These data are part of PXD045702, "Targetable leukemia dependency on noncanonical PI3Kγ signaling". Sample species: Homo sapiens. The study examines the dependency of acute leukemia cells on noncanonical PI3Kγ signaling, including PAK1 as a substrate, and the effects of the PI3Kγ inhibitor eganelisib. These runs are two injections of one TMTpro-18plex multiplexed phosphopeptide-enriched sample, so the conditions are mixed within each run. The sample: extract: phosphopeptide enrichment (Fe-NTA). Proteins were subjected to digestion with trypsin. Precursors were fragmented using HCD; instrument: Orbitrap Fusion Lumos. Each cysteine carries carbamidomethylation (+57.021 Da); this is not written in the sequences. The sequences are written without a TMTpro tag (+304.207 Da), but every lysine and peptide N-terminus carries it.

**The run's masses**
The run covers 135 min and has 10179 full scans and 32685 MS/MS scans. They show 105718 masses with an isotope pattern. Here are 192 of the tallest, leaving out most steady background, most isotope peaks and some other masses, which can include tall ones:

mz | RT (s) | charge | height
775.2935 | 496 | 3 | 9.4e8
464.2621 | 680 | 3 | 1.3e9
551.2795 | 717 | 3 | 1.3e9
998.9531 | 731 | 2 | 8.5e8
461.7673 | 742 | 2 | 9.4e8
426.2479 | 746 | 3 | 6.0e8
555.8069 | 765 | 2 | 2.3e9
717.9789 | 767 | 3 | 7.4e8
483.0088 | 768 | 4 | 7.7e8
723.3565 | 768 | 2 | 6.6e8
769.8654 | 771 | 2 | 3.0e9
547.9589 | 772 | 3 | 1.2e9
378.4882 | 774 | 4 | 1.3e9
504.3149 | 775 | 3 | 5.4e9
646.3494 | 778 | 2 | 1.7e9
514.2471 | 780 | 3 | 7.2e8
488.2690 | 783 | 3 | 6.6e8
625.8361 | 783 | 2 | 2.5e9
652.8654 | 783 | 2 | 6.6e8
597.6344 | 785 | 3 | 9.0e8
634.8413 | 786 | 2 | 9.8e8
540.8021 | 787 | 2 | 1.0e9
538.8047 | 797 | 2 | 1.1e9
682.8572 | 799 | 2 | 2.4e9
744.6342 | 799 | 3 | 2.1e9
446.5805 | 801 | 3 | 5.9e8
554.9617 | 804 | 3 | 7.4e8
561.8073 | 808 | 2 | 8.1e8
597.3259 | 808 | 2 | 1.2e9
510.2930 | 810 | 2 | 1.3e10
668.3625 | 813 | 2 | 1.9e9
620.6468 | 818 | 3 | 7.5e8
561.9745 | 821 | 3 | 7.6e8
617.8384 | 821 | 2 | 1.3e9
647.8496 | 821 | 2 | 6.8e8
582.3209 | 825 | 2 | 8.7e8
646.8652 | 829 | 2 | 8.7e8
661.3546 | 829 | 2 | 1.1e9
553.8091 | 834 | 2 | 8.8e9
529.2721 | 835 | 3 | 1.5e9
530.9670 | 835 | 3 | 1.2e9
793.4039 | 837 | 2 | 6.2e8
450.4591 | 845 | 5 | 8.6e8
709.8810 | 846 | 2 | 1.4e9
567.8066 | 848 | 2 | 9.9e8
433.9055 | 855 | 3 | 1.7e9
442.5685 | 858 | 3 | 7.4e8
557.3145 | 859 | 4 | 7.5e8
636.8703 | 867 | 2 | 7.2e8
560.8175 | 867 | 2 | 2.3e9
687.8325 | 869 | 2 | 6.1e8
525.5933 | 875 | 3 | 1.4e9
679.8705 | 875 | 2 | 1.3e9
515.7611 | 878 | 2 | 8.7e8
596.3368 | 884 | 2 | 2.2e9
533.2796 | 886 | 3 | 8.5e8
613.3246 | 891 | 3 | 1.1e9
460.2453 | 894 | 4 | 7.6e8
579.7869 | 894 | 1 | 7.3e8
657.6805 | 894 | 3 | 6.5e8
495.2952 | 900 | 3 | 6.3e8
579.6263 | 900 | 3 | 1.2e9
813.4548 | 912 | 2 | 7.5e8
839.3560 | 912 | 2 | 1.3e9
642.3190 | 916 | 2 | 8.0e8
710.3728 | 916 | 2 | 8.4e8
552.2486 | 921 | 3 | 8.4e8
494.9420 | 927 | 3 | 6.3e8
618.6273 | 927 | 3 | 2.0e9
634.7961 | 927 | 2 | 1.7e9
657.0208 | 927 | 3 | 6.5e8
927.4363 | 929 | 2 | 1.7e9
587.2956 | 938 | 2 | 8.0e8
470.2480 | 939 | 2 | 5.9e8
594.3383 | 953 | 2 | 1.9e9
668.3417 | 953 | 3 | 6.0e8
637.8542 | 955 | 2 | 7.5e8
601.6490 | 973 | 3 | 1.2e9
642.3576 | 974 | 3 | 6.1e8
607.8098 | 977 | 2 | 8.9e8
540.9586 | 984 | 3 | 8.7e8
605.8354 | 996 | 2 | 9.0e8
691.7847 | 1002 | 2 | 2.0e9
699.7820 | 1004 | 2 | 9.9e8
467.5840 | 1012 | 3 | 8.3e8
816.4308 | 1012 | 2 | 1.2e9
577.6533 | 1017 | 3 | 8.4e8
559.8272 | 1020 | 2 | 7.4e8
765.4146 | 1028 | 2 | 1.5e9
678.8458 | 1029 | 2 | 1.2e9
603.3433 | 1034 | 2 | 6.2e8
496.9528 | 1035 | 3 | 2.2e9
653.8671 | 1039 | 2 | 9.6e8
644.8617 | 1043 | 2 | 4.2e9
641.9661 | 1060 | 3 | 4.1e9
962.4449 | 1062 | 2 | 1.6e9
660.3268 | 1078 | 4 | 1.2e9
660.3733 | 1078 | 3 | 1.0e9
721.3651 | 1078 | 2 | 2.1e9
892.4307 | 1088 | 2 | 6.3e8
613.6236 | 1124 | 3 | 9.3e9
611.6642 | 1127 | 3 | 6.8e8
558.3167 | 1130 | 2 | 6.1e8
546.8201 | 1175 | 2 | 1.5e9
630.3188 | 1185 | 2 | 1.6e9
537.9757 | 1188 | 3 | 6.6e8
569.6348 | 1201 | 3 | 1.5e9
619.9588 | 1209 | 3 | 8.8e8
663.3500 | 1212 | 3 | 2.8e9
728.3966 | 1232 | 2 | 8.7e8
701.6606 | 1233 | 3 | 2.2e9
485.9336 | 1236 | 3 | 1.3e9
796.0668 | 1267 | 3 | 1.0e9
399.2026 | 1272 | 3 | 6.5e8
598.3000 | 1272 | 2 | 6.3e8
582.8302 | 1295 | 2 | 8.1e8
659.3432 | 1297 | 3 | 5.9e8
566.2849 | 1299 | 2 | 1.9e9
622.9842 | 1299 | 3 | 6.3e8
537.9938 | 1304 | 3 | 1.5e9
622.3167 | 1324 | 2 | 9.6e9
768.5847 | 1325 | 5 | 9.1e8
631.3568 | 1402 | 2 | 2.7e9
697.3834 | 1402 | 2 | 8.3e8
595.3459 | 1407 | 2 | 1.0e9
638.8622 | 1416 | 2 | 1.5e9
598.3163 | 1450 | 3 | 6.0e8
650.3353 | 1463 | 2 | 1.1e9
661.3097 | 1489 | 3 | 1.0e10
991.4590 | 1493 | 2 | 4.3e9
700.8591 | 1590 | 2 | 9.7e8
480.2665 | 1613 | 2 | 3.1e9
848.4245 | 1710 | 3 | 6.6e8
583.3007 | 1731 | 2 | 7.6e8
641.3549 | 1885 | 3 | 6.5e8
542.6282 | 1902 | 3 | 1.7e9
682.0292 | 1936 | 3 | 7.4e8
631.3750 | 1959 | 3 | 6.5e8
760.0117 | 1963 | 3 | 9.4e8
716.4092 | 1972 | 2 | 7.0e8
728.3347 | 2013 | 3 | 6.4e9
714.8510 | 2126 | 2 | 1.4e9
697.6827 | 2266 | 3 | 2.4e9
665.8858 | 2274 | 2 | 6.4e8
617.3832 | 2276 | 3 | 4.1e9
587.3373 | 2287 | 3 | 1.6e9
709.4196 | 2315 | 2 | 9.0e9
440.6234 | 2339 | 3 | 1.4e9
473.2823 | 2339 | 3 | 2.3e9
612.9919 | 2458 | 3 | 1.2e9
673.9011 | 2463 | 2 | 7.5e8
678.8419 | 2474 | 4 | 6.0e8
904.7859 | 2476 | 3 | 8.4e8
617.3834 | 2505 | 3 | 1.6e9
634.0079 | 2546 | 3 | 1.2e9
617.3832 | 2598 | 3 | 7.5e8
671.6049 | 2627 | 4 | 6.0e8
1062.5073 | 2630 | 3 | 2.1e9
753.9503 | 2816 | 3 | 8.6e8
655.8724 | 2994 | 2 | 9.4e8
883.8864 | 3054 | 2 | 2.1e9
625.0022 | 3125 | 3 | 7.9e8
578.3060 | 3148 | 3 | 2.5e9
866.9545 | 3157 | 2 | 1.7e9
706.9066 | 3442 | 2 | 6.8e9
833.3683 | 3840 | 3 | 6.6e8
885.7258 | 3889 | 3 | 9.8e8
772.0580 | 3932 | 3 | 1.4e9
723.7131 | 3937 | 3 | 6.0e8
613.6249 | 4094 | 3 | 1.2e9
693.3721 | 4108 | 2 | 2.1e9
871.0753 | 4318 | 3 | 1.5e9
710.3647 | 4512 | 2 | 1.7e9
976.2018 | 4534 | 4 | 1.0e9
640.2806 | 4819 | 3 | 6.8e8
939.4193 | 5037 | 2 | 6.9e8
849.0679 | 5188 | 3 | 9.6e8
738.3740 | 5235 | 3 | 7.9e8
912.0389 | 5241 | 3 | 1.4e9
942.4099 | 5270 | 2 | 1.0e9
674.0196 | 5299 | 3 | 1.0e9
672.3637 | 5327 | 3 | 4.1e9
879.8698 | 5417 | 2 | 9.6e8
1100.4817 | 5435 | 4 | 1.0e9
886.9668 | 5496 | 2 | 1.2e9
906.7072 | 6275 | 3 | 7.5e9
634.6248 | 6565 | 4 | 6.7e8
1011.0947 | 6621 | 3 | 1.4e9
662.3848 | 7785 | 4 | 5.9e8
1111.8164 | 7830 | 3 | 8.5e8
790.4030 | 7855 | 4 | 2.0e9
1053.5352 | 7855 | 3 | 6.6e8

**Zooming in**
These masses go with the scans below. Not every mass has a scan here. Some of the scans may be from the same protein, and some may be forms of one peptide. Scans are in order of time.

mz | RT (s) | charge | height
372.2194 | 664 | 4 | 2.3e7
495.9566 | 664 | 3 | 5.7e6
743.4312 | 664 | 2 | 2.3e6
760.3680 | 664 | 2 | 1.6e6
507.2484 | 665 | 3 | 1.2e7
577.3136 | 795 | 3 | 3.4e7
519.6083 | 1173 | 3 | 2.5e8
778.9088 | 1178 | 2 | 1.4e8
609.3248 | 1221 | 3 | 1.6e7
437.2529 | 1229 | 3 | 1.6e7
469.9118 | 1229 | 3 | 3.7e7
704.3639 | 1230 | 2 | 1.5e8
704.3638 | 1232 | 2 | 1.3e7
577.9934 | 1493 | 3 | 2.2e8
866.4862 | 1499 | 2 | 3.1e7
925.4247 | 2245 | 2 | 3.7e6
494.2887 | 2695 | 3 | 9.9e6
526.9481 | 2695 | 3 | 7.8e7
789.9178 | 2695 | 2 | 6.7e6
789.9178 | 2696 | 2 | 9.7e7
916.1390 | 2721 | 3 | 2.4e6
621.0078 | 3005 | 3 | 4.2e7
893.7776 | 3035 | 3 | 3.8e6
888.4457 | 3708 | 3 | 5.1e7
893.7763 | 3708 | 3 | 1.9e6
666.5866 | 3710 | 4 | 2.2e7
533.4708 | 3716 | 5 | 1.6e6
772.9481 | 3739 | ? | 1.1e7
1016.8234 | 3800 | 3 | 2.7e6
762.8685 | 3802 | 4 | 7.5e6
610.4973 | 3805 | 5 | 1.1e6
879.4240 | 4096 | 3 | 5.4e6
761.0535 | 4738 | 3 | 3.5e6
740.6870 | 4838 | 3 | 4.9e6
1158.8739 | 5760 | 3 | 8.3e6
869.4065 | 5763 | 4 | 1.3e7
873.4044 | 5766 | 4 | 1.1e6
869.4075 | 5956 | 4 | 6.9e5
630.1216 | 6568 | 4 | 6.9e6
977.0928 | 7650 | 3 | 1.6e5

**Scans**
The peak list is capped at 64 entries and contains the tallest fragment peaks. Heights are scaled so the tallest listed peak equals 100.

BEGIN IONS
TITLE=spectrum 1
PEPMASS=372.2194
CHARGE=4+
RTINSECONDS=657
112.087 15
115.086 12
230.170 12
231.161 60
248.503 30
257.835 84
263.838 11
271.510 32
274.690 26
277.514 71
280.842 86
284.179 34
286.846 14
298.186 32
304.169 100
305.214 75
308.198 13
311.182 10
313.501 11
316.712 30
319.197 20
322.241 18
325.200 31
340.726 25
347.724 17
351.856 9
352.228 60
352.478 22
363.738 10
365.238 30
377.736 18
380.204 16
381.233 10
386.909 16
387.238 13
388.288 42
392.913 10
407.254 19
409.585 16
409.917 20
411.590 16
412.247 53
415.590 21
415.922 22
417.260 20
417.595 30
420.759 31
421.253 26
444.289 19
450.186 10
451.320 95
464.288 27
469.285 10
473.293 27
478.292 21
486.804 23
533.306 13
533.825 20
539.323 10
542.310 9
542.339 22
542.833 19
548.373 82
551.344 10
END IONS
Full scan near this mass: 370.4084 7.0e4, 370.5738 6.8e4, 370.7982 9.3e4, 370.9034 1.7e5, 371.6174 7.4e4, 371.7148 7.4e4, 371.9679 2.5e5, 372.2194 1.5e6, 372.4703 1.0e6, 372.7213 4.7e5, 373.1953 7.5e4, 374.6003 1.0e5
Best candidate: RPGRS(ph)PK - high
Protein: Serine/threonine-protein kinase PRP4 homolog (PRP4K, Q13523)
Marked peaks: 112.087 -> imm. R-NH3; 231.161 -> b1 2+; 257.835 -> b4 3+; 274.690 -> y2 2+; 305.214 -> intact tag; 308.198 -> b3 2+; 311.182 -> int(PGR); 313.501 -> b5 3+; 347.724 -> p-H3PO4 4+; 377.736 -> b4-NH3 2+; 420.759 -> b5-H3PO4 2+; 451.320 -> y1; 464.288 -> y6-H3PO4 2+; 469.285 -> b6-H3PO4 2+; 548.373 -> y2

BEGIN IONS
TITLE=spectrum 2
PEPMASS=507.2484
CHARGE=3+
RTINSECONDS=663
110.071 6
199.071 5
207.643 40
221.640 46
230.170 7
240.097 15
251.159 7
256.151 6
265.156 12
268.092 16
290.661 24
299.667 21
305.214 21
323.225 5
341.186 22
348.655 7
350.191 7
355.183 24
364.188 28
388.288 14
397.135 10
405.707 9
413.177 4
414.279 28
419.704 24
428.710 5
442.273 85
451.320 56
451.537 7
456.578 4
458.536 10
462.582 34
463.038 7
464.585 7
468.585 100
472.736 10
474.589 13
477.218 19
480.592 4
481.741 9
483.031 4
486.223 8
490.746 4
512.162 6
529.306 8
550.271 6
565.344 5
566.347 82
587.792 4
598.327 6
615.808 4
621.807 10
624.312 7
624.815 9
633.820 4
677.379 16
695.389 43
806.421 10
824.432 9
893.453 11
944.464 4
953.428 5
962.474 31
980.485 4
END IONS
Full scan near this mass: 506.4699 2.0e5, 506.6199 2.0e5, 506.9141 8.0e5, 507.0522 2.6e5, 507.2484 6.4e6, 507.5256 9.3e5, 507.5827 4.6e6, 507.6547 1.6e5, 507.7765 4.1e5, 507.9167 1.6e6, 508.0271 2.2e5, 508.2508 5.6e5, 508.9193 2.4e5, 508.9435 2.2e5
Best candidate: HSS(ph)EEDK - high
Protein: Serine/threonine-protein kinase PRP4 homolog (PRP4K, Q13523)
Marked peaks: 110.071 -> imm. H; 221.640 -> b1 2+; 256.151 -> b2-H2O 2+; 265.156 -> b2 2+; 299.667 -> b3-H3PO4 2+; 305.214 -> intact tag; 348.655 -> b3 2+; 364.188 -> b4-H3PO4 2+; 413.177 -> b4 2+; 414.279 -> a1; 428.710 -> b5-H3PO4 2+; 442.273 -> b1; 451.320 -> y1; 474.589 -> p-H3PO4 3+; 486.223 -> b6-H3PO4 2+; 490.746 -> y6-H3PO4 2+; 529.306 -> b2; 566.347 -> y2; 598.327 -> b3-H3PO4; 677.379 -> y3-H2O; 695.389 -> y3; 806.421 -> y4-H2O; 824.432 -> y4; 893.453 -> y5-H3PO4; 980.485 -> y6-H3PO4

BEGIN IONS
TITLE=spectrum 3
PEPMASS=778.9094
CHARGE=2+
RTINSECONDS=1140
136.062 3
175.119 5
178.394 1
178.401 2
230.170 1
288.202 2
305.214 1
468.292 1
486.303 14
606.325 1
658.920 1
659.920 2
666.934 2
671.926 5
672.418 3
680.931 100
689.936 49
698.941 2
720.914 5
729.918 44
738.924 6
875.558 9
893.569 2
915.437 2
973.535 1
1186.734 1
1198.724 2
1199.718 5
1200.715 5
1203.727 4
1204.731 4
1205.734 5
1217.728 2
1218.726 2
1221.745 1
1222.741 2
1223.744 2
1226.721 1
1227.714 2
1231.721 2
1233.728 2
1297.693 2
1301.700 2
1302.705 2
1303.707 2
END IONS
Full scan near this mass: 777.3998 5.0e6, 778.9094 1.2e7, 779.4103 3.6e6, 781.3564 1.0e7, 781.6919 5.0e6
Best candidate: S(ph)KS(ph)PTLR - fairly high
Protein: Serine/threonine-protein kinase PRP4 homolog (PRP4K, Q13523)
Marked peaks: 175.119 -> y1; 288.202 -> y2; 305.214 -> intact tag; 468.292 -> y4-H2O; 486.303 -> y4; 729.918 -> p-H3PO4 2+; 973.535 -> b3-H3PO4

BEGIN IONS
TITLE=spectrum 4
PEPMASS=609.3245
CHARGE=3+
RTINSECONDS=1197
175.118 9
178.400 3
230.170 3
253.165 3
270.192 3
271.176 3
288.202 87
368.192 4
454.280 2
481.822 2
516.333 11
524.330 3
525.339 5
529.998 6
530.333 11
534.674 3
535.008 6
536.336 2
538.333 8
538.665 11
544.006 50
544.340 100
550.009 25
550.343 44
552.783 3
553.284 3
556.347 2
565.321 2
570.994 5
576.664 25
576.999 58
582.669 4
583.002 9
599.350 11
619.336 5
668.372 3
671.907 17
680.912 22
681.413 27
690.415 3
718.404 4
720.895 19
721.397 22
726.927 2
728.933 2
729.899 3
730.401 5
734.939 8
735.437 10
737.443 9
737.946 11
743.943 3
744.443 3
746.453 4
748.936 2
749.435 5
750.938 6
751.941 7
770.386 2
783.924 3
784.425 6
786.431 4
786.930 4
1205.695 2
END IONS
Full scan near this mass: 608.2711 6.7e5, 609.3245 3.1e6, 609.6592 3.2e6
Best candidate: KS(ph)RS(ph)PVDLR - high
Protein: Serine/threonine-protein kinase PRP4 homolog (PRP4K, Q13523)
Marked peaks: 175.118 -> y1; 270.192 -> y2-H2O; 271.176 -> y2-NH3; 288.202 -> y2; 481.822 -> b3-H3PO4 2+; 565.321 -> b4-H3PO4 2+; 576.664 -> p-H3PO4 3+; 599.350 -> y5; 668.372 -> y6-H3PO4; 720.895 -> b7-H3PO4 2+; 721.397 -> b7-H3PO4 2+ iso1

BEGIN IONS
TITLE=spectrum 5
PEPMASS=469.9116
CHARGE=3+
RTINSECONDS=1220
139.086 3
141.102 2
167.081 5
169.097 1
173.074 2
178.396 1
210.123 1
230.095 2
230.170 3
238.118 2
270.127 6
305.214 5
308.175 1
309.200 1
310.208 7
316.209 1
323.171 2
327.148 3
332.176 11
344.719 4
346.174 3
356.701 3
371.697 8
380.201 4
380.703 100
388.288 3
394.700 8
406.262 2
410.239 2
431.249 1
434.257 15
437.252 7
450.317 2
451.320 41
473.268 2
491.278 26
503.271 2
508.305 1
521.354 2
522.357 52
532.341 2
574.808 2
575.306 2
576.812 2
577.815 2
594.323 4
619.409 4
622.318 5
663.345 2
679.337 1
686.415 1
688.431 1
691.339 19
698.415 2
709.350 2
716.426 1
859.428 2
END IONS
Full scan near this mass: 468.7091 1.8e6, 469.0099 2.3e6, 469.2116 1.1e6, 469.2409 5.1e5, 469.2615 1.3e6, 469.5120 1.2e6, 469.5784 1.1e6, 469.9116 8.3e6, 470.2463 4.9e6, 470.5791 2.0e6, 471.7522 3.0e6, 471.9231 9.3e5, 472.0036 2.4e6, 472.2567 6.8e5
Best candidate: EGMS(ph)PAK - high
Protein: Serine/threonine-protein kinase PRP4 homolog (PRP4K, Q13523)
Marked peaks: 141.102 -> int(PA-CO); 169.097 -> int(PA); 305.214 -> intact tag; 310.208 -> y3 2+; 344.719 -> y4-H3PO4 2+; 406.262 -> a1; 410.239 -> y5-H3PO4 2+; 434.257 -> b1; 437.252 -> p-H3PO4 3+; 451.320 -> y1; 473.268 -> b2-H2O; 491.278 -> b2; 522.357 -> y2; 594.323 -> a3; 619.409 -> y3; 622.318 -> b3; 688.431 -> y4-H3PO4; 691.339 -> b4-H3PO4; 859.428 -> b6-H3PO4

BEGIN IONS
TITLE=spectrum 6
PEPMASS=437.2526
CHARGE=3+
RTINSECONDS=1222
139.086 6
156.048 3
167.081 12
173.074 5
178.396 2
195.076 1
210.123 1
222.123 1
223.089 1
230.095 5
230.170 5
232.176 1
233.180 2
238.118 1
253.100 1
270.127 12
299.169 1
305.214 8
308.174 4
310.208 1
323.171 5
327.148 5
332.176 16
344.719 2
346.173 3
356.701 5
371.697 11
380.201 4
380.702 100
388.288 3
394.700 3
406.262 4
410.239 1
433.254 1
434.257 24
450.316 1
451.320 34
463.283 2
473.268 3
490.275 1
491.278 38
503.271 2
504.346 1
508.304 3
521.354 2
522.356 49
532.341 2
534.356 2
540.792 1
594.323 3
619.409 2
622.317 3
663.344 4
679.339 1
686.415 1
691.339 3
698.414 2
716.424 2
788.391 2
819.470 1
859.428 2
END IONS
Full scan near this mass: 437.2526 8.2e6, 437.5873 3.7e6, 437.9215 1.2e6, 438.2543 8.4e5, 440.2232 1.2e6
Compared with scan 5, this peptide measures about 97.98 Da lighter. Recurring here: that scan's b1, b2, b3, y1, y2, y3 and y3 2+.
Best candidate: EGMS(-h2o)PAK - fairly high
Protein: Serine/threonine-protein kinase PRP4 homolog (PRP4K, Q13523)
Marked peaks: 139.086 -> int(S(-h2o)P-CO); 167.081 -> int(S(-h2o)P); 238.118 -> int(S(-h2o)PA); 305.214 -> intact tag; 310.208 -> y3 2+; 344.719 -> y4 2+; 406.262 -> a1; 410.239 -> y5 2+; 434.257 -> b1; 451.320 -> y1; 463.283 -> a2; 473.268 -> b2-H2O; 491.278 -> b2; 504.346 -> y2-H2O; 522.356 -> y2; 594.323 -> a3; 619.409 -> y3; 622.317 -> b3; 663.344 -> a4; 691.339 -> b4; 788.391 -> b5; 819.470 -> y5; 859.428 -> b6

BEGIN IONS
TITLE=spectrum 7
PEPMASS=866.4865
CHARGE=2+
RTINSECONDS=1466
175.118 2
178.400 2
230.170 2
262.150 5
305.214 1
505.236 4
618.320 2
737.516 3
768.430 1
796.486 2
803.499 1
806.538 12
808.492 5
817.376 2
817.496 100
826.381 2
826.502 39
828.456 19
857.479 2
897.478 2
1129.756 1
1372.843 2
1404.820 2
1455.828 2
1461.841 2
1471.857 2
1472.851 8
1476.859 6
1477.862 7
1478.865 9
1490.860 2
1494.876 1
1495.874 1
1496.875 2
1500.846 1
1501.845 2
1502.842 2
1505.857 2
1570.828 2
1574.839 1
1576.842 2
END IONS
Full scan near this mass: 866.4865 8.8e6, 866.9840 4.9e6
Best candidate: KS(ph)PIINESR - high
Protein: Serine/threonine-protein kinase PRP4 homolog (PRP4K, Q13523)
Marked peaks: 175.118 -> y1; 262.150 -> y2; 305.214 -> intact tag; 505.236 -> y4; 618.320 -> y5; 737.516 -> b1; 806.538 -> b2-H3PO4; 817.496 -> p-H3PO4 2+; 828.456 -> y7; 857.479 -> p-H2O 2+; 897.478 -> y8-H3PO4; 1129.756 -> b5-H3PO4; 1372.843 -> b7-H3PO4

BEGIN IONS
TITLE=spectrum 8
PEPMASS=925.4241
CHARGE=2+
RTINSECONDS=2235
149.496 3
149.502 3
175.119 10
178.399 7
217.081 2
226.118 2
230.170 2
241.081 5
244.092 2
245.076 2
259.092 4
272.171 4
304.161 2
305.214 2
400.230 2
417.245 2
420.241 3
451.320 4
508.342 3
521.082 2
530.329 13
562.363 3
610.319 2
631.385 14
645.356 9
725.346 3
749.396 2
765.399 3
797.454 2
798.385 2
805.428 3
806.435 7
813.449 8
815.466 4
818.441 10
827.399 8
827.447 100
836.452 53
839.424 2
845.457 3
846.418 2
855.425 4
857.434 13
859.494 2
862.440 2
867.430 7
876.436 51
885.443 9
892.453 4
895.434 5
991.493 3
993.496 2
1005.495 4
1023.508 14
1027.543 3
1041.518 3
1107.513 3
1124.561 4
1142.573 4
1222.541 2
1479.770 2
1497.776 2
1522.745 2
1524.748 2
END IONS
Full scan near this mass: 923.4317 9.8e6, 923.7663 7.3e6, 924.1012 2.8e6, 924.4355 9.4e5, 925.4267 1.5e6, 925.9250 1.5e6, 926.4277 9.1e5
Best candidate: TRS(ph)PS(ph)PDDILER - high
Protein: Serine/threonine-protein kinase PRP4 homolog (PRP4K, Q13523)
Marked peaks: 175.119 -> y1; 304.161 -> y2; 305.214 -> intact tag; 417.245 -> y3; 530.329 -> y4; 562.363 -> b2; 631.385 -> b3-H3PO4; 645.356 -> y5; 839.424 -> y7-H2O; 857.434 -> y7; 876.436 -> p-H3PO4 2+; 895.434 -> b5-H3PO4; 1023.508 -> y9-H3PO4; 1107.513 -> b7-H3PO4; 1222.541 -> b8-H3PO4

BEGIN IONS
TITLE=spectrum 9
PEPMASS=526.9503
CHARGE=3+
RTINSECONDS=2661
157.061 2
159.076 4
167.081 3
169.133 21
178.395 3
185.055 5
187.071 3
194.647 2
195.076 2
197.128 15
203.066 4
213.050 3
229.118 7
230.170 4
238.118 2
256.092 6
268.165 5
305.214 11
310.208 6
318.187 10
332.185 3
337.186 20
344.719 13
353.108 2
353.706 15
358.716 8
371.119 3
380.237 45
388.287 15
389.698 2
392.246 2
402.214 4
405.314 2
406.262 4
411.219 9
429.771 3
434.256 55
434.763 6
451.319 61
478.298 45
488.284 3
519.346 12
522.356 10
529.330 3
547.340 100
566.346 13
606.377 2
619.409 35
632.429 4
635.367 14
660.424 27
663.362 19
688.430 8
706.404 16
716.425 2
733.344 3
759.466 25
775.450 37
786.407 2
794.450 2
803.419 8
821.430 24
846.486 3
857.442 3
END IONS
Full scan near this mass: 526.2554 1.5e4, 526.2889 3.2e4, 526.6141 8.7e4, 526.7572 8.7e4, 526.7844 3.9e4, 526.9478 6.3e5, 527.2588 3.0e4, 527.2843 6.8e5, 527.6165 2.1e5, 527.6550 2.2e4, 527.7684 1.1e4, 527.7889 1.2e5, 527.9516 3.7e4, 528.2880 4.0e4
Best candidate: EIIDAS(ph)DK - fairly high
Protein: Serine/threonine-protein kinase PRP4 homolog (PRP4K, Q13523)
Marked peaks: 159.076 -> int(DA-CO); 187.071 -> int(DA); 229.118 -> int(ID); 305.214 -> intact tag; 318.187 -> y3-H3PO4 2+; 353.706 -> y4-H3PO4 2+; 406.262 -> a1; 411.219 -> y5-H3PO4 2+; 434.256 -> b1; 451.319 -> y1; 519.346 -> a2; 529.330 -> b2-H2O; 547.340 -> b2; 566.346 -> y2; 632.429 -> a3; 635.367 -> y3-H3PO4; 660.424 -> b3; 706.404 -> y4-H3PO4; 733.344 -> y3; 775.450 -> b4; 821.430 -> y5-H3PO4; 846.486 -> b5

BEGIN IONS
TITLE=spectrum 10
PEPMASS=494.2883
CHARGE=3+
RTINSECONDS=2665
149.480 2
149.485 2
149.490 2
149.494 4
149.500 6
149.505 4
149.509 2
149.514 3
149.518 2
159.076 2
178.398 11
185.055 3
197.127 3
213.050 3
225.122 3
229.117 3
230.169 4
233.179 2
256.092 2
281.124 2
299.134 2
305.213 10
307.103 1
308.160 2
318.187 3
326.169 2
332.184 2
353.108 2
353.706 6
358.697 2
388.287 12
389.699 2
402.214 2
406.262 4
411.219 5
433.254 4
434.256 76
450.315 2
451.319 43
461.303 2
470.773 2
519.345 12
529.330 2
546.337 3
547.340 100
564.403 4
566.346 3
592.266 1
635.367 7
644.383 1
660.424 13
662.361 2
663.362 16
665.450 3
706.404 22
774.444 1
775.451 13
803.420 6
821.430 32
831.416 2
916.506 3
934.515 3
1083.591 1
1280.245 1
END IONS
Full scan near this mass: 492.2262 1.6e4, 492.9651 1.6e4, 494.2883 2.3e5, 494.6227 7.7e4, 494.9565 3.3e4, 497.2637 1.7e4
Relative to scan 9, this peptide measures about 97.99 Da lighter. Recurring here: that scan's b1, b2, b3, b4, y1 and y2. Shifted by that mass: scan 9's y3 to 635.367.
Best candidate: EIIDAS(-h2o)DK - fairly high
Protein: Serine/threonine-protein kinase PRP4 homolog (PRP4K, Q13523)
Marked peaks: 185.055 -> int(S(-h2o)D); 229.117 -> int(ID); 256.092 -> int(DAS(-h2o)); 305.213 -> intact tag; 318.187 -> y3 2+; 353.706 -> y4 2+; 402.214 -> y5-H2O 2+; 406.262 -> a1; 411.219 -> y5 2+; 434.256 -> b1; 451.319 -> y1; 519.345 -> a2; 529.330 -> b2-H2O; 547.340 -> b2; 566.346 -> y2; 635.367 -> y3; 660.424 -> b3; 706.404 -> y4; 775.451 -> b4; 803.420 -> y5-H2O; 821.430 -> y5; 916.506 -> y6-H2O; 934.515 -> y6

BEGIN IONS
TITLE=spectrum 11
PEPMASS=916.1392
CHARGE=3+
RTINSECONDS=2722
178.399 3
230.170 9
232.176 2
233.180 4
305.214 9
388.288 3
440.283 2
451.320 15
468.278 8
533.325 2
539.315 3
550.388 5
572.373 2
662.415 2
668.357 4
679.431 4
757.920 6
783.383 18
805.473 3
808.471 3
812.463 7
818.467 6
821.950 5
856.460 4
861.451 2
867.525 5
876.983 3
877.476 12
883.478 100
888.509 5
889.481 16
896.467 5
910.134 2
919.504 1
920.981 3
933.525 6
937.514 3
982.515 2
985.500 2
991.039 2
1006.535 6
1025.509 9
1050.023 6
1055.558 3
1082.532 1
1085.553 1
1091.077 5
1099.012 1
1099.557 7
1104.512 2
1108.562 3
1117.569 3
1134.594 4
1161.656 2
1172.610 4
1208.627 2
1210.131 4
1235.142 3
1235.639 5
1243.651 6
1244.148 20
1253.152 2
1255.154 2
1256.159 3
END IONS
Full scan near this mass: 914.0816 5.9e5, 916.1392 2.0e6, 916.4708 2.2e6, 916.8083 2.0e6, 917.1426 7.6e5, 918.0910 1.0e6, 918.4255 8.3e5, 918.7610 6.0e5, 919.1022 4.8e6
Best candidate: YAEDIEGKQS(ph)EEEVK - high
Protein: Chromodomain-helicase-DNA-binding protein 9 (CHD9, Q3L8U1)
Marked peaks: 305.214 -> intact tag; 440.283 -> a1; 451.320 -> y1; 468.278 -> b1; 539.315 -> b2; 550.388 -> y2; 668.357 -> b3; 679.431 -> y3; 757.920 -> b8 2+; 783.383 -> b4; 808.471 -> y4; 812.463 -> y9-H3PO4 2+; 821.950 -> b9 2+; 856.460 -> b10-H3PO4 2+; 861.451 -> y9 2+; 876.983 -> y10-H3PO4 2+; 883.478 -> p-H3PO4 3+; 896.467 -> b5; 910.134 -> p-H2O 3+; 919.504 -> y5-H2O; 920.981 -> b11-H3PO4 2+; 933.525 -> y11-H3PO4 2+; 937.514 -> y5; 982.515 -> y11 2+; 985.500 -> b12-H3PO4 2+; 991.039 -> y12-H3PO4 2+; 1006.535 -> y6-H3PO4; 1025.509 -> b6; 1050.023 -> b13-H3PO4 2+; 1055.558 -> y13-H3PO4 2+; 1082.532 -> b7; 1091.077 -> y14-H3PO4 2+; 1099.012 -> b13 2+; 1099.557 -> b14-H3PO4 2+; 1104.512 -> y6; 1134.594 -> y7-H3PO4

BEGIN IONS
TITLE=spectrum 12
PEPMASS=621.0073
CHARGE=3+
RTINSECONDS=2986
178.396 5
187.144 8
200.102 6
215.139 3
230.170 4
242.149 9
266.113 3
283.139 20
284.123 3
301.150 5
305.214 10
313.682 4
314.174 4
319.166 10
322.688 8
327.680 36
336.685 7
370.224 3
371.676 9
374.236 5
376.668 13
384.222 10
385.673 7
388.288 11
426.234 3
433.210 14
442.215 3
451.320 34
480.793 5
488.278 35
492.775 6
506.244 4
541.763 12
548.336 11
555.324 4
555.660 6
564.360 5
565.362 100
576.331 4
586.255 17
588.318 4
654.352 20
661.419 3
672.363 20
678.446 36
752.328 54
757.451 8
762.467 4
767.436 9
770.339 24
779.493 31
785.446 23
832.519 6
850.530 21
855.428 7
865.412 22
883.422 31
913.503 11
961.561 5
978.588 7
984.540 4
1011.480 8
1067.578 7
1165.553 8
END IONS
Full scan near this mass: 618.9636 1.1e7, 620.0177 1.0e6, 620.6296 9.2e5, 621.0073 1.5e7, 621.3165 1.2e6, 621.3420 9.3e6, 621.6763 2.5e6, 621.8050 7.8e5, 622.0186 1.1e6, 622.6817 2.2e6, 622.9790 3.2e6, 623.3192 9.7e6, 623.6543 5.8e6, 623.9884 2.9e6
Best candidate: S(ph)NPSIQATLNK - high
Protein: CREB-regulated transcription coactivator 3 (CRTC3, Q6UUV7)
Marked peaks: 187.144 -> int(TL-CO); 200.102 -> int(QA); 215.139 -> int(TL); 242.149 -> int(IQ); 283.139 -> int(QAT-H2O); 301.150 -> int(QAT); 305.214 -> intact tag; 426.234 -> int(PSIQ); 451.320 -> y1; 480.793 -> y6-H2O 2+; 488.278 -> b2-H3PO4; 548.336 -> y2-NH3; 565.362 -> y2; 586.255 -> b2; 661.419 -> y3-NH3; 672.363 -> b4-H3PO4; 678.446 -> y3; 752.328 -> b4-H2O; 762.467 -> y4-NH3; 770.339 -> b4; 779.493 -> y4; 785.446 -> b5-H3PO4; 832.519 -> y5-H2O; 850.530 -> y5; 855.428 -> a5; 865.412 -> b5-H2O; 883.422 -> b5; 913.503 -> b6-H3PO4; 961.561 -> y6-NH3; 978.588 -> y6; 984.540 -> b7-H3PO4; 1011.480 -> b6; 1165.553 -> b8-H2O

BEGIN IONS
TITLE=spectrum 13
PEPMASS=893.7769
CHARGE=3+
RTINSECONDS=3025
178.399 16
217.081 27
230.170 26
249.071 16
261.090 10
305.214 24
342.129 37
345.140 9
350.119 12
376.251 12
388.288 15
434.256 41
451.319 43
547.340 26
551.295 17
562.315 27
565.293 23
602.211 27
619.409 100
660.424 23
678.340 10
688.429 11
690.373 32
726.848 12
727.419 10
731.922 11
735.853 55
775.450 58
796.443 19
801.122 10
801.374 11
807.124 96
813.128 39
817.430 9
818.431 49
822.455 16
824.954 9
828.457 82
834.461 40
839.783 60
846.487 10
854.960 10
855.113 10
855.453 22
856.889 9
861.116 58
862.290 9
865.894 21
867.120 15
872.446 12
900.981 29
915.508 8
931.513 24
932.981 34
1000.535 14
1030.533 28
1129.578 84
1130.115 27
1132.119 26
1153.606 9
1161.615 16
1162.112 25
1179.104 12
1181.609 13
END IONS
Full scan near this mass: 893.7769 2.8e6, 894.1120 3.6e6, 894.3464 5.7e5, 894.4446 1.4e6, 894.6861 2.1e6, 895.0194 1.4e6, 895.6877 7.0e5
Relative to scan 9, this peptide measures about 1100.48 Da heavier. Recurring here: that scan's b1, b2, b3, b4, b5 and y1.
Best candidate: EIIDAS(ph)DKEGM(ox)S(ph)PAK - high
Protein: Serine/threonine-protein kinase PRP4 homolog (PRP4K, Q13523)
Marked peaks: 305.214 -> intact tag; 434.256 -> b1; 451.319 -> y1; 547.340 -> b2; 619.409 -> y3; 660.424 -> b3; 688.429 -> y4-H3PO4; 727.419 -> y8-H3PO4 2+; 731.922 -> b8-H3PO4 2+; 775.450 -> b4; 796.443 -> b9-H3PO4 2+; 824.954 -> b10-H3PO4 2+; 846.487 -> b5; 861.116 -> p-H3PO4 3+; 872.446 -> p-CH4SO 3+; 915.508 -> b6-H3PO4; 1030.533 -> b7-H3PO4

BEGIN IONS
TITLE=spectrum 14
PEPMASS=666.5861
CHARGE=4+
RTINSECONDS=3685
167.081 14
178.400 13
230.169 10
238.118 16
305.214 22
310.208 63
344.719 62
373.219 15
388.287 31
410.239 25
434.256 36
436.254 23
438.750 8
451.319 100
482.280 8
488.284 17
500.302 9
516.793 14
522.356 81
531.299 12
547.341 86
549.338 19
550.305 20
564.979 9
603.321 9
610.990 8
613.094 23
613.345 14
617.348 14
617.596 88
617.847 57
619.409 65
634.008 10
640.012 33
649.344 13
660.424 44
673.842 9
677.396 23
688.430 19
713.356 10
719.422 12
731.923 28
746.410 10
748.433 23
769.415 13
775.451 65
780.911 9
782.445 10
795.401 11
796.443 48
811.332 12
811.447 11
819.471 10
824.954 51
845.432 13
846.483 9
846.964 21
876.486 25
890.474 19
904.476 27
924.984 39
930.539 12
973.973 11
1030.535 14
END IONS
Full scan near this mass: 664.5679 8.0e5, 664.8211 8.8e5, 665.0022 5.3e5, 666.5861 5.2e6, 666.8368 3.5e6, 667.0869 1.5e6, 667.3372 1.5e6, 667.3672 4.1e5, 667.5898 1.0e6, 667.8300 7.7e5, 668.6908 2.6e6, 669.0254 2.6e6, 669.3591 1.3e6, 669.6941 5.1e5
Relative to scan 13, this peptide measures about 15.99 Da lighter. Shared peaks include that scan's b1, b2, b3, b4, b5, y1 and y3.
Best candidate: EIIDAS(ph)DKEGMS(ph)PAK - high
Protein: Serine/threonine-protein kinase PRP4 homolog (PRP4K, Q13523)
Marked peaks: 305.214 -> intact tag; 310.208 -> y3 2+; 344.719 -> y4-H3PO4 2+; 410.239 -> y5-H3PO4 2+; 434.256 -> b1; 438.750 -> y6-H3PO4 2+; 451.319 -> y1; 522.356 -> y2; 547.341 -> b2; 619.409 -> y3; 660.424 -> b3; 688.430 -> y4-H3PO4; 719.422 -> y8-H3PO4 2+; 731.923 -> b8-H3PO4 2+; 775.451 -> b4; 780.911 -> b8 2+; 796.443 -> b9-H3PO4 2+; 819.471 -> y5-H3PO4; 824.954 -> b10-H3PO4 2+; 845.432 -> b9 2+; 846.483 -> b5; 876.486 -> y6-H3PO4; 890.474 -> b11-H3PO4 2+; 973.973 -> b12-H3PO4 2+; 1030.535 -> b7-H3PO4

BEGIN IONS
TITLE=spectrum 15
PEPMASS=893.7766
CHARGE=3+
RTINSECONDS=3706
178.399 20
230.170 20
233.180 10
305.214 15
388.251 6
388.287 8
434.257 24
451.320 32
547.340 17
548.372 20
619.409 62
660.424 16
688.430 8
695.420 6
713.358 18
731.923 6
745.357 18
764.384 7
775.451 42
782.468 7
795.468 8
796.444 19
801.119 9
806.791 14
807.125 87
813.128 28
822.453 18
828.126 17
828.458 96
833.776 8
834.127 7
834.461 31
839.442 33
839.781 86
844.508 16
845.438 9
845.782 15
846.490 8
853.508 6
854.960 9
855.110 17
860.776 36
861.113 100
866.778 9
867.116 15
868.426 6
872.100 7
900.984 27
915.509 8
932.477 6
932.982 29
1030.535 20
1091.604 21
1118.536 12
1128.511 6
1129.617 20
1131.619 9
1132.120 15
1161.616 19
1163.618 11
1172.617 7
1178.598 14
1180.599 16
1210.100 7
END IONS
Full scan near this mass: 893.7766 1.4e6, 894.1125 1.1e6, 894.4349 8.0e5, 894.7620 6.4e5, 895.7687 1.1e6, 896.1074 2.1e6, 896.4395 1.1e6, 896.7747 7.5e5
Same precursor as scan 13, but 11 min later. Shared peaks include that scan's b1, b2, b3, b4, b5, y1 and y3.
Best candidate: EIIDAS(ph)DKEGM(ox)S(ph)PAK - high
Protein: Serine/threonine-protein kinase PRP4 homolog (PRP4K, Q13523)
Marked peaks: 305.214 -> intact tag; 434.257 -> b1; 451.320 -> y1; 547.340 -> b2; 619.409 -> y3; 660.424 -> b3; 688.430 -> y4-H3PO4; 731.923 -> b8-H3PO4 2+; 775.451 -> b4; 796.444 -> b9-H3PO4 2+; 845.438 -> b9 2+; 846.490 -> b5; 861.113 -> p-H3PO4 3+; 868.426 -> y10-H3PO4 2+; 915.509 -> b6-H3PO4; 1030.535 -> b7-H3PO4; 1128.511 -> b7

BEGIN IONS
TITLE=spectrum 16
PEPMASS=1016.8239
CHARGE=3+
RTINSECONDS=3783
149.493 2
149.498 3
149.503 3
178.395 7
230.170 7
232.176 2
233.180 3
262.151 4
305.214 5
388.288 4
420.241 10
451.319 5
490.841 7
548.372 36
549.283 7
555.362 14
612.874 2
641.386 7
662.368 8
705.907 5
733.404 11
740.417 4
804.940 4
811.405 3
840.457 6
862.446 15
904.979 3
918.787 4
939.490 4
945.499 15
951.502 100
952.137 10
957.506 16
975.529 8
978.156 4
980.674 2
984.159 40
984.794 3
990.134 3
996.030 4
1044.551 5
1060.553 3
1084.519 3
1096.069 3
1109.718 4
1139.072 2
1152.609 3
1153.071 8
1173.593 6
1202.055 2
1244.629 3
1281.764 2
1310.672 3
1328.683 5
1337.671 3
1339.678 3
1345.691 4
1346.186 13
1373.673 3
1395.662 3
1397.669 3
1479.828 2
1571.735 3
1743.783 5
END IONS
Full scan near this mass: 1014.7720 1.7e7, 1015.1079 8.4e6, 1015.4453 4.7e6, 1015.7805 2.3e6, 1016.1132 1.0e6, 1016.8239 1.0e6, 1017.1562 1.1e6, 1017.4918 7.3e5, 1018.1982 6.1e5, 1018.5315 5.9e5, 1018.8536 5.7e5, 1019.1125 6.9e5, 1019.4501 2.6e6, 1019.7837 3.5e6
Best candidate: DELAELS(ph)EAES(ph)EGDEKPK - high
Protein: Chromodomain-helicase-DNA-binding protein 9 (CHD9, Q3L8U1)
Marked peaks: 305.214 -> intact tag; 420.241 -> b1; 451.319 -> y1; 490.841 -> y3 2+; 548.372 -> y2; 549.283 -> b2; 555.362 -> y4 2+; 612.874 -> y5 2+; 641.386 -> y6 2+; 662.368 -> b3; 705.907 -> y7 2+; 733.404 -> b4; 740.417 -> y8-H3PO4 2+; 804.940 -> y9-H3PO4 2+; 840.457 -> y10-H3PO4 2+; 862.446 -> b5; 904.979 -> y11-H3PO4 2+; 975.529 -> b6; 980.674 -> y3; 984.159 -> p-H3PO4 3+; 1044.551 -> b7-H3PO4; 1109.718 -> y4; 1173.593 -> b8-H3PO4; 1202.055 -> b16-H3PO4 2+; 1244.629 -> b9-H3PO4; 1281.764 -> y6; 1373.673 -> b10-H3PO4; 1479.828 -> y8-H3PO4

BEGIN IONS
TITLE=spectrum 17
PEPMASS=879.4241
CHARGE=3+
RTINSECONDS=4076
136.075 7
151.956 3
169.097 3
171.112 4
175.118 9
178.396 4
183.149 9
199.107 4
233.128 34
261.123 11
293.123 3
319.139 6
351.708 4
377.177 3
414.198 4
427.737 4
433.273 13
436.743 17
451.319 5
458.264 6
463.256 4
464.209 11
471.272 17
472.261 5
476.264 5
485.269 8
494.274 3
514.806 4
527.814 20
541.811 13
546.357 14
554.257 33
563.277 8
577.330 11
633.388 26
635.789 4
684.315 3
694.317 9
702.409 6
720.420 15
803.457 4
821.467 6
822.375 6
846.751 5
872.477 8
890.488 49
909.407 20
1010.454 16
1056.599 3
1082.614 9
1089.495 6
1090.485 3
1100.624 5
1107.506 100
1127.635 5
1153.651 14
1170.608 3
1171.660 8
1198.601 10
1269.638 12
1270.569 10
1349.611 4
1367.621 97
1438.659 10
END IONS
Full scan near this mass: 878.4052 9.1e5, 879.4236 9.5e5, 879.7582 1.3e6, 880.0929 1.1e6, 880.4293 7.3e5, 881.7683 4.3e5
Best candidate: QLSSTS(ph)PLAPYPTSQMVSSDR - high
Protein: CREB-regulated transcription coactivator 3 (CRTC3, Q6UUV7)
Marked peaks: 136.075 -> imm. Y; 169.097 -> int(AP); 171.112 -> int(PT-CO); 175.118 -> y1; 199.107 -> int(PT); 233.128 -> int(PY-CO); 261.123 -> int(PY); 377.177 -> y3; 414.198 -> int(PTSQ); 433.273 -> b1; 464.209 -> y4; 546.357 -> b2; 554.257 -> y10 2+; 563.277 -> y5; 633.388 -> b3; 635.789 -> y11 2+; 684.315 -> y12 2+; 694.317 -> y6; 702.409 -> b4-H2O; 720.420 -> b4; 803.457 -> b5-H2O; 821.467 -> b5; 822.375 -> y7; 890.488 -> b6-H3PO4; 909.407 -> y8; 1010.454 -> y9; 1089.495 -> y10-H2O; 1090.485 -> y10-NH3; 1100.624 -> b8-H3PO4; 1107.506 -> y10; 1170.608 -> a8; 1171.660 -> b9-H3PO4; 1198.601 -> b8; 1269.638 -> b9; 1270.569 -> y11; 1349.611 -> y12-H2O; 1367.621 -> y12; 1438.659 -> y13

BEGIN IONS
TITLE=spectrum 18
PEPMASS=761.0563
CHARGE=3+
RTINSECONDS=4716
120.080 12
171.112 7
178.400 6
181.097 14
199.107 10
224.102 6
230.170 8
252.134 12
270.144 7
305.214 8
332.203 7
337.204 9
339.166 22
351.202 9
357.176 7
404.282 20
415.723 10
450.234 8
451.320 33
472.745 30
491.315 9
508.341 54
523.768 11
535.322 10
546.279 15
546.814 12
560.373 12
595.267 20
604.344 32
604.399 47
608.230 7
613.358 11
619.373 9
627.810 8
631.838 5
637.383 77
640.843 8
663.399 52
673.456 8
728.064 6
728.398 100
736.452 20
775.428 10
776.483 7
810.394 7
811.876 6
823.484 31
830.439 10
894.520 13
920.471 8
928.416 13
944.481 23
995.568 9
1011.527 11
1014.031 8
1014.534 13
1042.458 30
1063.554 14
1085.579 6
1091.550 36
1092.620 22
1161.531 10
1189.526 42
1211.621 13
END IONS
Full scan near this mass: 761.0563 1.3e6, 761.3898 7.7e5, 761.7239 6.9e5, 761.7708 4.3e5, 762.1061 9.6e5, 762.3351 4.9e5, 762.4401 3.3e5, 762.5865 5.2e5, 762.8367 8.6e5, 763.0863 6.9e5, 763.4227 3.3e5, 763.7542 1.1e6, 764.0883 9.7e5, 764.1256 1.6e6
Best candidate: VMS(ph)PENFPTASVEGK - high
Protein: Chromodomain-helicase-DNA-binding protein 9 (CHD9, Q3L8U1)
Marked peaks: 120.080 -> imm. F; 171.112 -> int(PT-CO); 181.097 -> int(PT-H2O); 199.107 -> int(PT); 252.134 -> int(PTA-H2O); 270.144 -> int(PTA); 305.214 -> intact tag; 357.176 -> int(PTAS); 404.282 -> b1; 451.320 -> y1; 491.315 -> y2-NH3; 508.341 -> y2; 535.322 -> b2; 546.814 -> y8 2+; 604.344 -> b3-H3PO4; 619.373 -> y3-H2O; 637.383 -> y3; 728.398 -> p-H3PO4 3+; 736.452 -> y4; 823.484 -> y5; 830.439 -> b5-H3PO4; 894.520 -> y6; 928.416 -> b5; 944.481 -> b6-H3PO4; 995.568 -> y7; 1042.458 -> b6; 1091.550 -> b7-H3PO4; 1092.620 -> y8; 1161.531 -> a7; 1189.526 -> b7

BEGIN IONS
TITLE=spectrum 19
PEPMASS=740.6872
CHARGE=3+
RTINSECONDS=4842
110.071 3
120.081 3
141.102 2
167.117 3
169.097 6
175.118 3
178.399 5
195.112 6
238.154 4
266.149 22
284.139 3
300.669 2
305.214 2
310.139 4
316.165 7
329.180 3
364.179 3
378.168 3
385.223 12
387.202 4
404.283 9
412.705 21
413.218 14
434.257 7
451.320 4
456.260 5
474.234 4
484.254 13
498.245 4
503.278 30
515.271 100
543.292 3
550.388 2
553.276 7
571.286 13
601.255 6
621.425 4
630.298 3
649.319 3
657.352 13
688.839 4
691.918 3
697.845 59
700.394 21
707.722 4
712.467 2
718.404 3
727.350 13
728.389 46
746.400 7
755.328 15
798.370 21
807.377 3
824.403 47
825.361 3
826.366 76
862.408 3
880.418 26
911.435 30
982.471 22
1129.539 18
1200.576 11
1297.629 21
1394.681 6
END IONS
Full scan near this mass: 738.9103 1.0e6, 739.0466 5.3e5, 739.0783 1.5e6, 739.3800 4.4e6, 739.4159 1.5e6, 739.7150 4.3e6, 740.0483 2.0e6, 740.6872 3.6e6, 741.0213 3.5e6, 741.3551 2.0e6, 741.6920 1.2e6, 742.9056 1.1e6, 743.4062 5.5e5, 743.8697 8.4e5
Best candidate: ES(ph)PGAPPAFASPPDPWGR - high
Protein: Probable fibrosin-1 (FBRS, Q9HAH7)
Marked peaks: 120.081 -> imm. F; 141.102 -> int(AP-CO); 167.117 -> int(PP-CO); 169.097 -> int(AP); 175.118 -> y1; 195.112 -> int(PP); 266.149 -> int(APP); 284.139 -> int(PW); 305.214 -> intact tag; 310.139 -> int(PPD); 316.165 -> int(PAF); 364.179 -> y6 2+; 387.202 -> int(PAFA); 412.705 -> y7 2+; 413.218 -> int(PPAF); 434.257 -> b1; 474.234 -> int(PAFAS); 484.254 -> int(PPAFA); 498.245 -> y4-NH3; 503.278 -> b2-H3PO4; 515.271 -> y4; 571.286 -> int(PPAFAS); 601.255 -> b2; 630.298 -> y5; 649.319 -> y12 2+; 657.352 -> b4-H3PO4; 688.839 -> y13-H2O 2+; 697.845 -> y13 2+; 727.350 -> y6; 728.389 -> b5-H3PO4; 755.328 -> b4; 798.370 -> a5; 807.377 -> y7-NH3; 824.403 -> y7; 826.366 -> b5; 911.435 -> y8; 982.471 -> y9; 1129.539 -> y10; 1200.576 -> y11; 1297.629 -> y12; 1394.681 -> y13

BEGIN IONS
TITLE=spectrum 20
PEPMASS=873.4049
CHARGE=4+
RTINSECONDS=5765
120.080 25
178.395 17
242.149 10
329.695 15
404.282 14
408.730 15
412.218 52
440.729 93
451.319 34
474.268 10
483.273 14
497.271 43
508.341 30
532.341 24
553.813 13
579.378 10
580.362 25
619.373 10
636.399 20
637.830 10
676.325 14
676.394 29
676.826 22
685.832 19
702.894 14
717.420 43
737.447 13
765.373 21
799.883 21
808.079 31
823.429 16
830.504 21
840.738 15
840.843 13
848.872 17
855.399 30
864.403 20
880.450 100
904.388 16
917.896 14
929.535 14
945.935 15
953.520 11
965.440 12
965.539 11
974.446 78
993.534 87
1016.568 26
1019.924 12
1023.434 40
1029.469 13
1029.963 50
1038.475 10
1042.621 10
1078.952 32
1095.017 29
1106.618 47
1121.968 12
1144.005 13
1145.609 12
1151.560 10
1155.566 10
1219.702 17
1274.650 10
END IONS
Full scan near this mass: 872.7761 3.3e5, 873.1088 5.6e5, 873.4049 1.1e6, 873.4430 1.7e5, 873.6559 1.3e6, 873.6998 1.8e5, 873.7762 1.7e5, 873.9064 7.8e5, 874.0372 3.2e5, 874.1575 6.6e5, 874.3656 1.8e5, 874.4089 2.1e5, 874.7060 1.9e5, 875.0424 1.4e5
Best candidate: VQSGM(ox)GLILQGYES(ph)GS(ph)EEEGEIHEK - high
Protein: Serine/threonine-protein kinase PRP4 homolog (PRP4K, Q13523)
Marked peaks: 404.282 -> b1; 451.319 -> y1; 532.341 -> b2; 580.362 -> y2; 619.373 -> b3; 637.830 -> y8 2+; 676.394 -> b4; 717.420 -> y3; 765.373 -> y11-H3PO4 2+; 823.429 -> b5; 830.504 -> y4; 848.872 -> y12-H3PO4 2+; 880.450 -> b6; 929.535 -> b7-CH4SO; 965.539 -> a7; 993.534 -> b7; 1016.568 -> y6; 1023.434 -> y15-H3PO4 2+; 1042.621 -> b8-CH4SO; 1106.618 -> b8; 1144.005 -> y17-H3PO4 2+; 1145.609 -> y7; 1219.702 -> b9; 1274.650 -> y8

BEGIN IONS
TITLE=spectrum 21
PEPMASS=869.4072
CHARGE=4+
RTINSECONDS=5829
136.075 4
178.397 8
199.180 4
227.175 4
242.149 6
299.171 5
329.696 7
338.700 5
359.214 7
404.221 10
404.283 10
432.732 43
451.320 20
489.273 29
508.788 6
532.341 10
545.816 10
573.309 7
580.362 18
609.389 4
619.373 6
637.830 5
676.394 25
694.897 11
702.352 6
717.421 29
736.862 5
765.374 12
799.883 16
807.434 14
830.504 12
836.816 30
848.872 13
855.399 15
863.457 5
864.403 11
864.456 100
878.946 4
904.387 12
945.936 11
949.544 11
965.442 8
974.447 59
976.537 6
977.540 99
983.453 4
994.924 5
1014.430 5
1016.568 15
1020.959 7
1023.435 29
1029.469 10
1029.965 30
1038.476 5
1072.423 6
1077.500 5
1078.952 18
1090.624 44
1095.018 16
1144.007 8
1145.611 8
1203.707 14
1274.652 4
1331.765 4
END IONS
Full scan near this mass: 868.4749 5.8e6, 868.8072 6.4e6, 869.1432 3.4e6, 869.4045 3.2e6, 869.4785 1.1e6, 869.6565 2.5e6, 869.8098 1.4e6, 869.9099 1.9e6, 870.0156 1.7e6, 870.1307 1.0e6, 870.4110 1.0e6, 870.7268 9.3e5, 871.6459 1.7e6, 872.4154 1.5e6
Compared with scan 20, the neutral mass is about 15.99 Da lighter. Shared peaks include that scan's y1, y2, y3, y4, y6, y7, y8 and y8 2+. Moved by the same mass: scan 20's b5 to 807.434, b6 to 864.456, b7 to 977.540, b8 to 1090.624, b9 to 1203.707.
Best candidate: VQSGMGLILQGYES(ph)GS(ph)EEEGEIHEK - high
Protein: Serine/threonine-protein kinase PRP4 homolog (PRP4K, Q13523)
Marked peaks: 136.075 -> imm. Y; 199.180 -> int(LI-CO); 227.175 -> int(LI); 242.149 -> int(LQ); 299.171 -> int(LQG); 359.214 -> y3 2+; 404.283 -> b1; 451.320 -> y1; 508.788 -> y6 2+; 532.341 -> b2; 573.309 -> y7 2+; 580.362 -> y2; 619.373 -> b3; 637.830 -> y8 2+; 676.394 -> b4; 702.352 -> y9 2+; 717.421 -> y3; 736.862 -> y10-H3PO4 2+; 765.374 -> y11-H3PO4 2+; 807.434 -> b5; 830.504 -> y4; 848.872 -> y12-H3PO4 2+; 864.456 -> b6; 949.544 -> a7; 977.540 -> b7; 994.924 -> y14-H3PO4 2+; 1016.568 -> y6; 1023.435 -> y15-H3PO4 2+; 1072.423 -> y15 2+; 1090.624 -> b8; 1144.007 -> y17-H3PO4 2+; 1145.611 -> y7; 1203.707 -> b9; 1274.652 -> y8; 1331.765 -> b10

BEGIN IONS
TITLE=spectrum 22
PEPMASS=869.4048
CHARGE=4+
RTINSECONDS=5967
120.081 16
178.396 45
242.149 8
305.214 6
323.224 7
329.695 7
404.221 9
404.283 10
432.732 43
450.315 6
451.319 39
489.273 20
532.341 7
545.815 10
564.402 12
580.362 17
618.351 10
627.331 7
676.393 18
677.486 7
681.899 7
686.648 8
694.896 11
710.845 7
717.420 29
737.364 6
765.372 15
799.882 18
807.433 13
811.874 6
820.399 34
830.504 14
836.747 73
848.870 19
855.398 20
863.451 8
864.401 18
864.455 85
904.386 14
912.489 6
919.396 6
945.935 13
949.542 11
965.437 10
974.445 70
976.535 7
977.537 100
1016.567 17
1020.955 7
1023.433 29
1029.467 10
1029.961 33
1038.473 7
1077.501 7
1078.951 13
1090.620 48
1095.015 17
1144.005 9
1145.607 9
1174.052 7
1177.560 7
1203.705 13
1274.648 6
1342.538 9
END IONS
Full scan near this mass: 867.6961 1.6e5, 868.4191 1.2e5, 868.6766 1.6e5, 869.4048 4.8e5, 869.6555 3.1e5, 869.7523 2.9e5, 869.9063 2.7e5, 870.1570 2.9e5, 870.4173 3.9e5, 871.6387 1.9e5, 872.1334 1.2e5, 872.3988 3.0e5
Same precursor as scan 21, but 2 min later. Recurring here: scan 21's b9, y1, y2, y3, y4, y6, y7 and y8.
Best candidate: VQSGMGLILQGYES(ph)GS(ph)EEEGEIHEK - high
Protein: Serine/threonine-protein kinase PRP4 homolog (PRP4K, Q13523)
Marked peaks: 242.149 -> int(LQ); 305.214 -> intact tag; 404.283 -> b1; 451.319 -> y1; 532.341 -> b2; 580.362 -> y2; 676.393 -> b4; 717.420 -> y3; 765.372 -> y11-H3PO4 2+; 807.433 -> b5; 830.504 -> y4; 848.870 -> y12-H3PO4 2+; 864.455 -> b6; 949.542 -> a7; 977.537 -> b7; 1016.567 -> y6; 1023.433 -> y15-H3PO4 2+; 1090.620 -> b8; 1144.005 -> y17-H3PO4 2+; 1145.607 -> y7; 1203.705 -> b9; 1274.648 -> y8

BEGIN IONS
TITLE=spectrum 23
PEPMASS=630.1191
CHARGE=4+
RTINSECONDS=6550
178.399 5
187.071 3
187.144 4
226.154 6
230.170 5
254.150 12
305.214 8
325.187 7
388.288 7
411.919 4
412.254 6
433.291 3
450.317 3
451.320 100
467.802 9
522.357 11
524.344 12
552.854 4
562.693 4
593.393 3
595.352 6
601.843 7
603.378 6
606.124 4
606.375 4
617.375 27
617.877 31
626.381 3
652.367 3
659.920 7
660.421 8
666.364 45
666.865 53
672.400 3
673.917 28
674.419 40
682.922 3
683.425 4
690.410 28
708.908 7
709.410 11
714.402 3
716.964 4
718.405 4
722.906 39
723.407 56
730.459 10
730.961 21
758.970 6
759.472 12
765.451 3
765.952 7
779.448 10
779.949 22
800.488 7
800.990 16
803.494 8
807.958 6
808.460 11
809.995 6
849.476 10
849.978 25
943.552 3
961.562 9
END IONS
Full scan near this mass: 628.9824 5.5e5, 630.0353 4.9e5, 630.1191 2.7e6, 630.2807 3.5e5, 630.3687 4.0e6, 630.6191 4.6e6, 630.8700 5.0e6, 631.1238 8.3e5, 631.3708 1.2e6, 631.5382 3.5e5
Best candidate: none found

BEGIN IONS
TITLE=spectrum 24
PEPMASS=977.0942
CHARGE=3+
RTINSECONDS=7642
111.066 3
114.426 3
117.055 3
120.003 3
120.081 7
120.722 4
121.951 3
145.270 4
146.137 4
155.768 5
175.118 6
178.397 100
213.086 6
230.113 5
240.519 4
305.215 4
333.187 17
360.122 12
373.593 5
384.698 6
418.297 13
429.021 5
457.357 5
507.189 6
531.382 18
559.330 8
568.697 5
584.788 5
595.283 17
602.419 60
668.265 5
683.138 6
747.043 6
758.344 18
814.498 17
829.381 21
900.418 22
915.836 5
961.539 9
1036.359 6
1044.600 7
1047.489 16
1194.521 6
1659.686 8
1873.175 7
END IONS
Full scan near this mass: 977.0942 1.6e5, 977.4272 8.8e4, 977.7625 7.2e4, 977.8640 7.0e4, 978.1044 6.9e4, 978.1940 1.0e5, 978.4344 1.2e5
Best candidate: LLAPDM(ox)FTES(ph)DDM(ox)FAAYFDSAR - medium / LLAPDM(ox)FT(ph)ESDDM(ox)FAAYFDSAR - very low
Protein: Serine/threonine-protein kinase PRP4 homolog (PRP4K, Q13523)
Marked peaks (top candidate): 120.081 -> imm. F; 175.118 -> y1; 213.086 -> int(PD); 305.215 -> intact tag; 333.187 -> y3; 360.122 -> int(PDM(ox)); 418.297 -> b1; 507.189 -> int(PDM(ox)F); 531.382 -> b2; 595.283 -> y5; 602.419 -> b3; 758.344 -> y6; 814.498 -> b5; 829.381 -> y7; 900.418 -> y8; 961.539 -> b6; 1044.600 -> b7-CH4SO; 1047.489 -> y9; 1194.521 -> y10

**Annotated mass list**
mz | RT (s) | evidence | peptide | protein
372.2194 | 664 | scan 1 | RPGRS(ph)PK | PRP4K
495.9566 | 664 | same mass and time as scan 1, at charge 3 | RPGRS(ph)PK | PRP4K
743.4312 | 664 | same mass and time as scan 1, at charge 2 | RPGRS(ph)PK | PRP4K
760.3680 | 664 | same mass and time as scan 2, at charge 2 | HSS(ph)EEDK | PRP4K
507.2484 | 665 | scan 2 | HSS(ph)EEDK | PRP4K
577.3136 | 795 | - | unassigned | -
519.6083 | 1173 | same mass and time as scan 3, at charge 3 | S(ph)KS(ph)PTLR | PRP4K
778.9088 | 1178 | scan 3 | S(ph)KS(ph)PTLR | PRP4K
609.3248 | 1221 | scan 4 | KS(ph)RS(ph)PVDLR | PRP4K
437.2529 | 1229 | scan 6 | EGMS(-h2o)PAK | PRP4K
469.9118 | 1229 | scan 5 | EGMS(ph)PAK | PRP4K
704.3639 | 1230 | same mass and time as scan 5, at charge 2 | EGMS(ph)PAK | PRP4K
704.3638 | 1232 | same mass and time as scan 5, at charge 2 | EGMS(ph)PAK | PRP4K
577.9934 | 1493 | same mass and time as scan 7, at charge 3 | KS(ph)PIINESR | PRP4K
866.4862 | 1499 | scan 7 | KS(ph)PIINESR | PRP4K
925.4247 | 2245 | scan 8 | TRS(ph)PS(ph)PDDILER | PRP4K
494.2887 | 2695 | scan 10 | EIIDAS(-h2o)DK | PRP4K
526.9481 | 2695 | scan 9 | EIIDAS(ph)DK | PRP4K
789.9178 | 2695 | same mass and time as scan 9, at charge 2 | EIIDAS(ph)DK | PRP4K
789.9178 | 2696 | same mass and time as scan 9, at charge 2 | EIIDAS(ph)DK | PRP4K
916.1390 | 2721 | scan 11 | YAEDIEGKQS(ph)EEEVK | CHD9
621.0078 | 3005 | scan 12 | S(ph)NPSIQATLNK | CRTC3
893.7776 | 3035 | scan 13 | EIIDAS(ph)DKEGM(ox)S(ph)PAK | PRP4K
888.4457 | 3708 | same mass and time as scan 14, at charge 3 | EIIDAS(ph)DKEGMS(ph)PAK | PRP4K
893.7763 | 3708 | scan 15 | EIIDAS(ph)DKEGM(ox)S(ph)PAK | PRP4K
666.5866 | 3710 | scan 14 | EIIDAS(ph)DKEGMS(ph)PAK | PRP4K
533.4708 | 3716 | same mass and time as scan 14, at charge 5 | EIIDAS(ph)DKEGMS(ph)PAK | PRP4K
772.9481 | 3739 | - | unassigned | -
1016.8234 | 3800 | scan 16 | DELAELS(ph)EAES(ph)EGDEKPK | CHD9
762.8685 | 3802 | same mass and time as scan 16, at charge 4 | DELAELS(ph)EAES(ph)EGDEKPK | CHD9
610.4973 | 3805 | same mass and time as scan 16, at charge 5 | DELAELS(ph)EAES(ph)EGDEKPK | CHD9
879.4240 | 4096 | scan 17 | QLSSTS(ph)PLAPYPTSQMVSSDR | CRTC3
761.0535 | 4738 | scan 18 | VMS(ph)PENFPTASVEGK | CHD9
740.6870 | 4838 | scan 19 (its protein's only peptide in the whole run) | ES(ph)PGAPPAFASPPDPWGR | FBRS (rests on one peptide)
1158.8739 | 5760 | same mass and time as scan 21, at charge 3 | VQSGMGLILQGYES(ph)GS(ph)EEEGEIHEK | PRP4K
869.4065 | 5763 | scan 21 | VQSGMGLILQGYES(ph)GS(ph)EEEGEIHEK | PRP4K
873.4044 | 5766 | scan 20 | VQSGM(ox)GLILQGYES(ph)GS(ph)EEEGEIHEK | PRP4K
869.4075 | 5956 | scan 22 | VQSGMGLILQGYES(ph)GS(ph)EEEGEIHEK | PRP4K
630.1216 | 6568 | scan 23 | unassigned | -
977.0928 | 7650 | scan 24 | LLAPDM(ox)FTES(ph)DDM(ox)FAAYFDSAR (site uncertain) | PRP4K

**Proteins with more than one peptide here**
- Scans 1, 2, 3, 4, 5, 6, 7, 8, 9, 10, 13, 14, 15, 20, 21, 22 and 24: 11 peptides of Serine/threonine-protein kinase PRP4 homolog (PRP4K, Q13523). These scans cover residues 59-65, 82-96, 129-153, 239-245, 276-284, 291-299, 345-351, 576-587 and 627-648 of its 1007 residues.
- Scans 11, 16 and 18: 3 peptides of Chromodomain-helicase-DNA-binding protein 9 (CHD9, Q3L8U1). These scans cover residues 548-562, 645-659 and 1462-1479 of its 2897 residues.
- Scans 12 and 17: 2 peptides of CREB-regulated transcription coactivator 3 (CRTC3, Q6UUV7). These scans cover residues 329-339 and 408-428 of its 619 residues.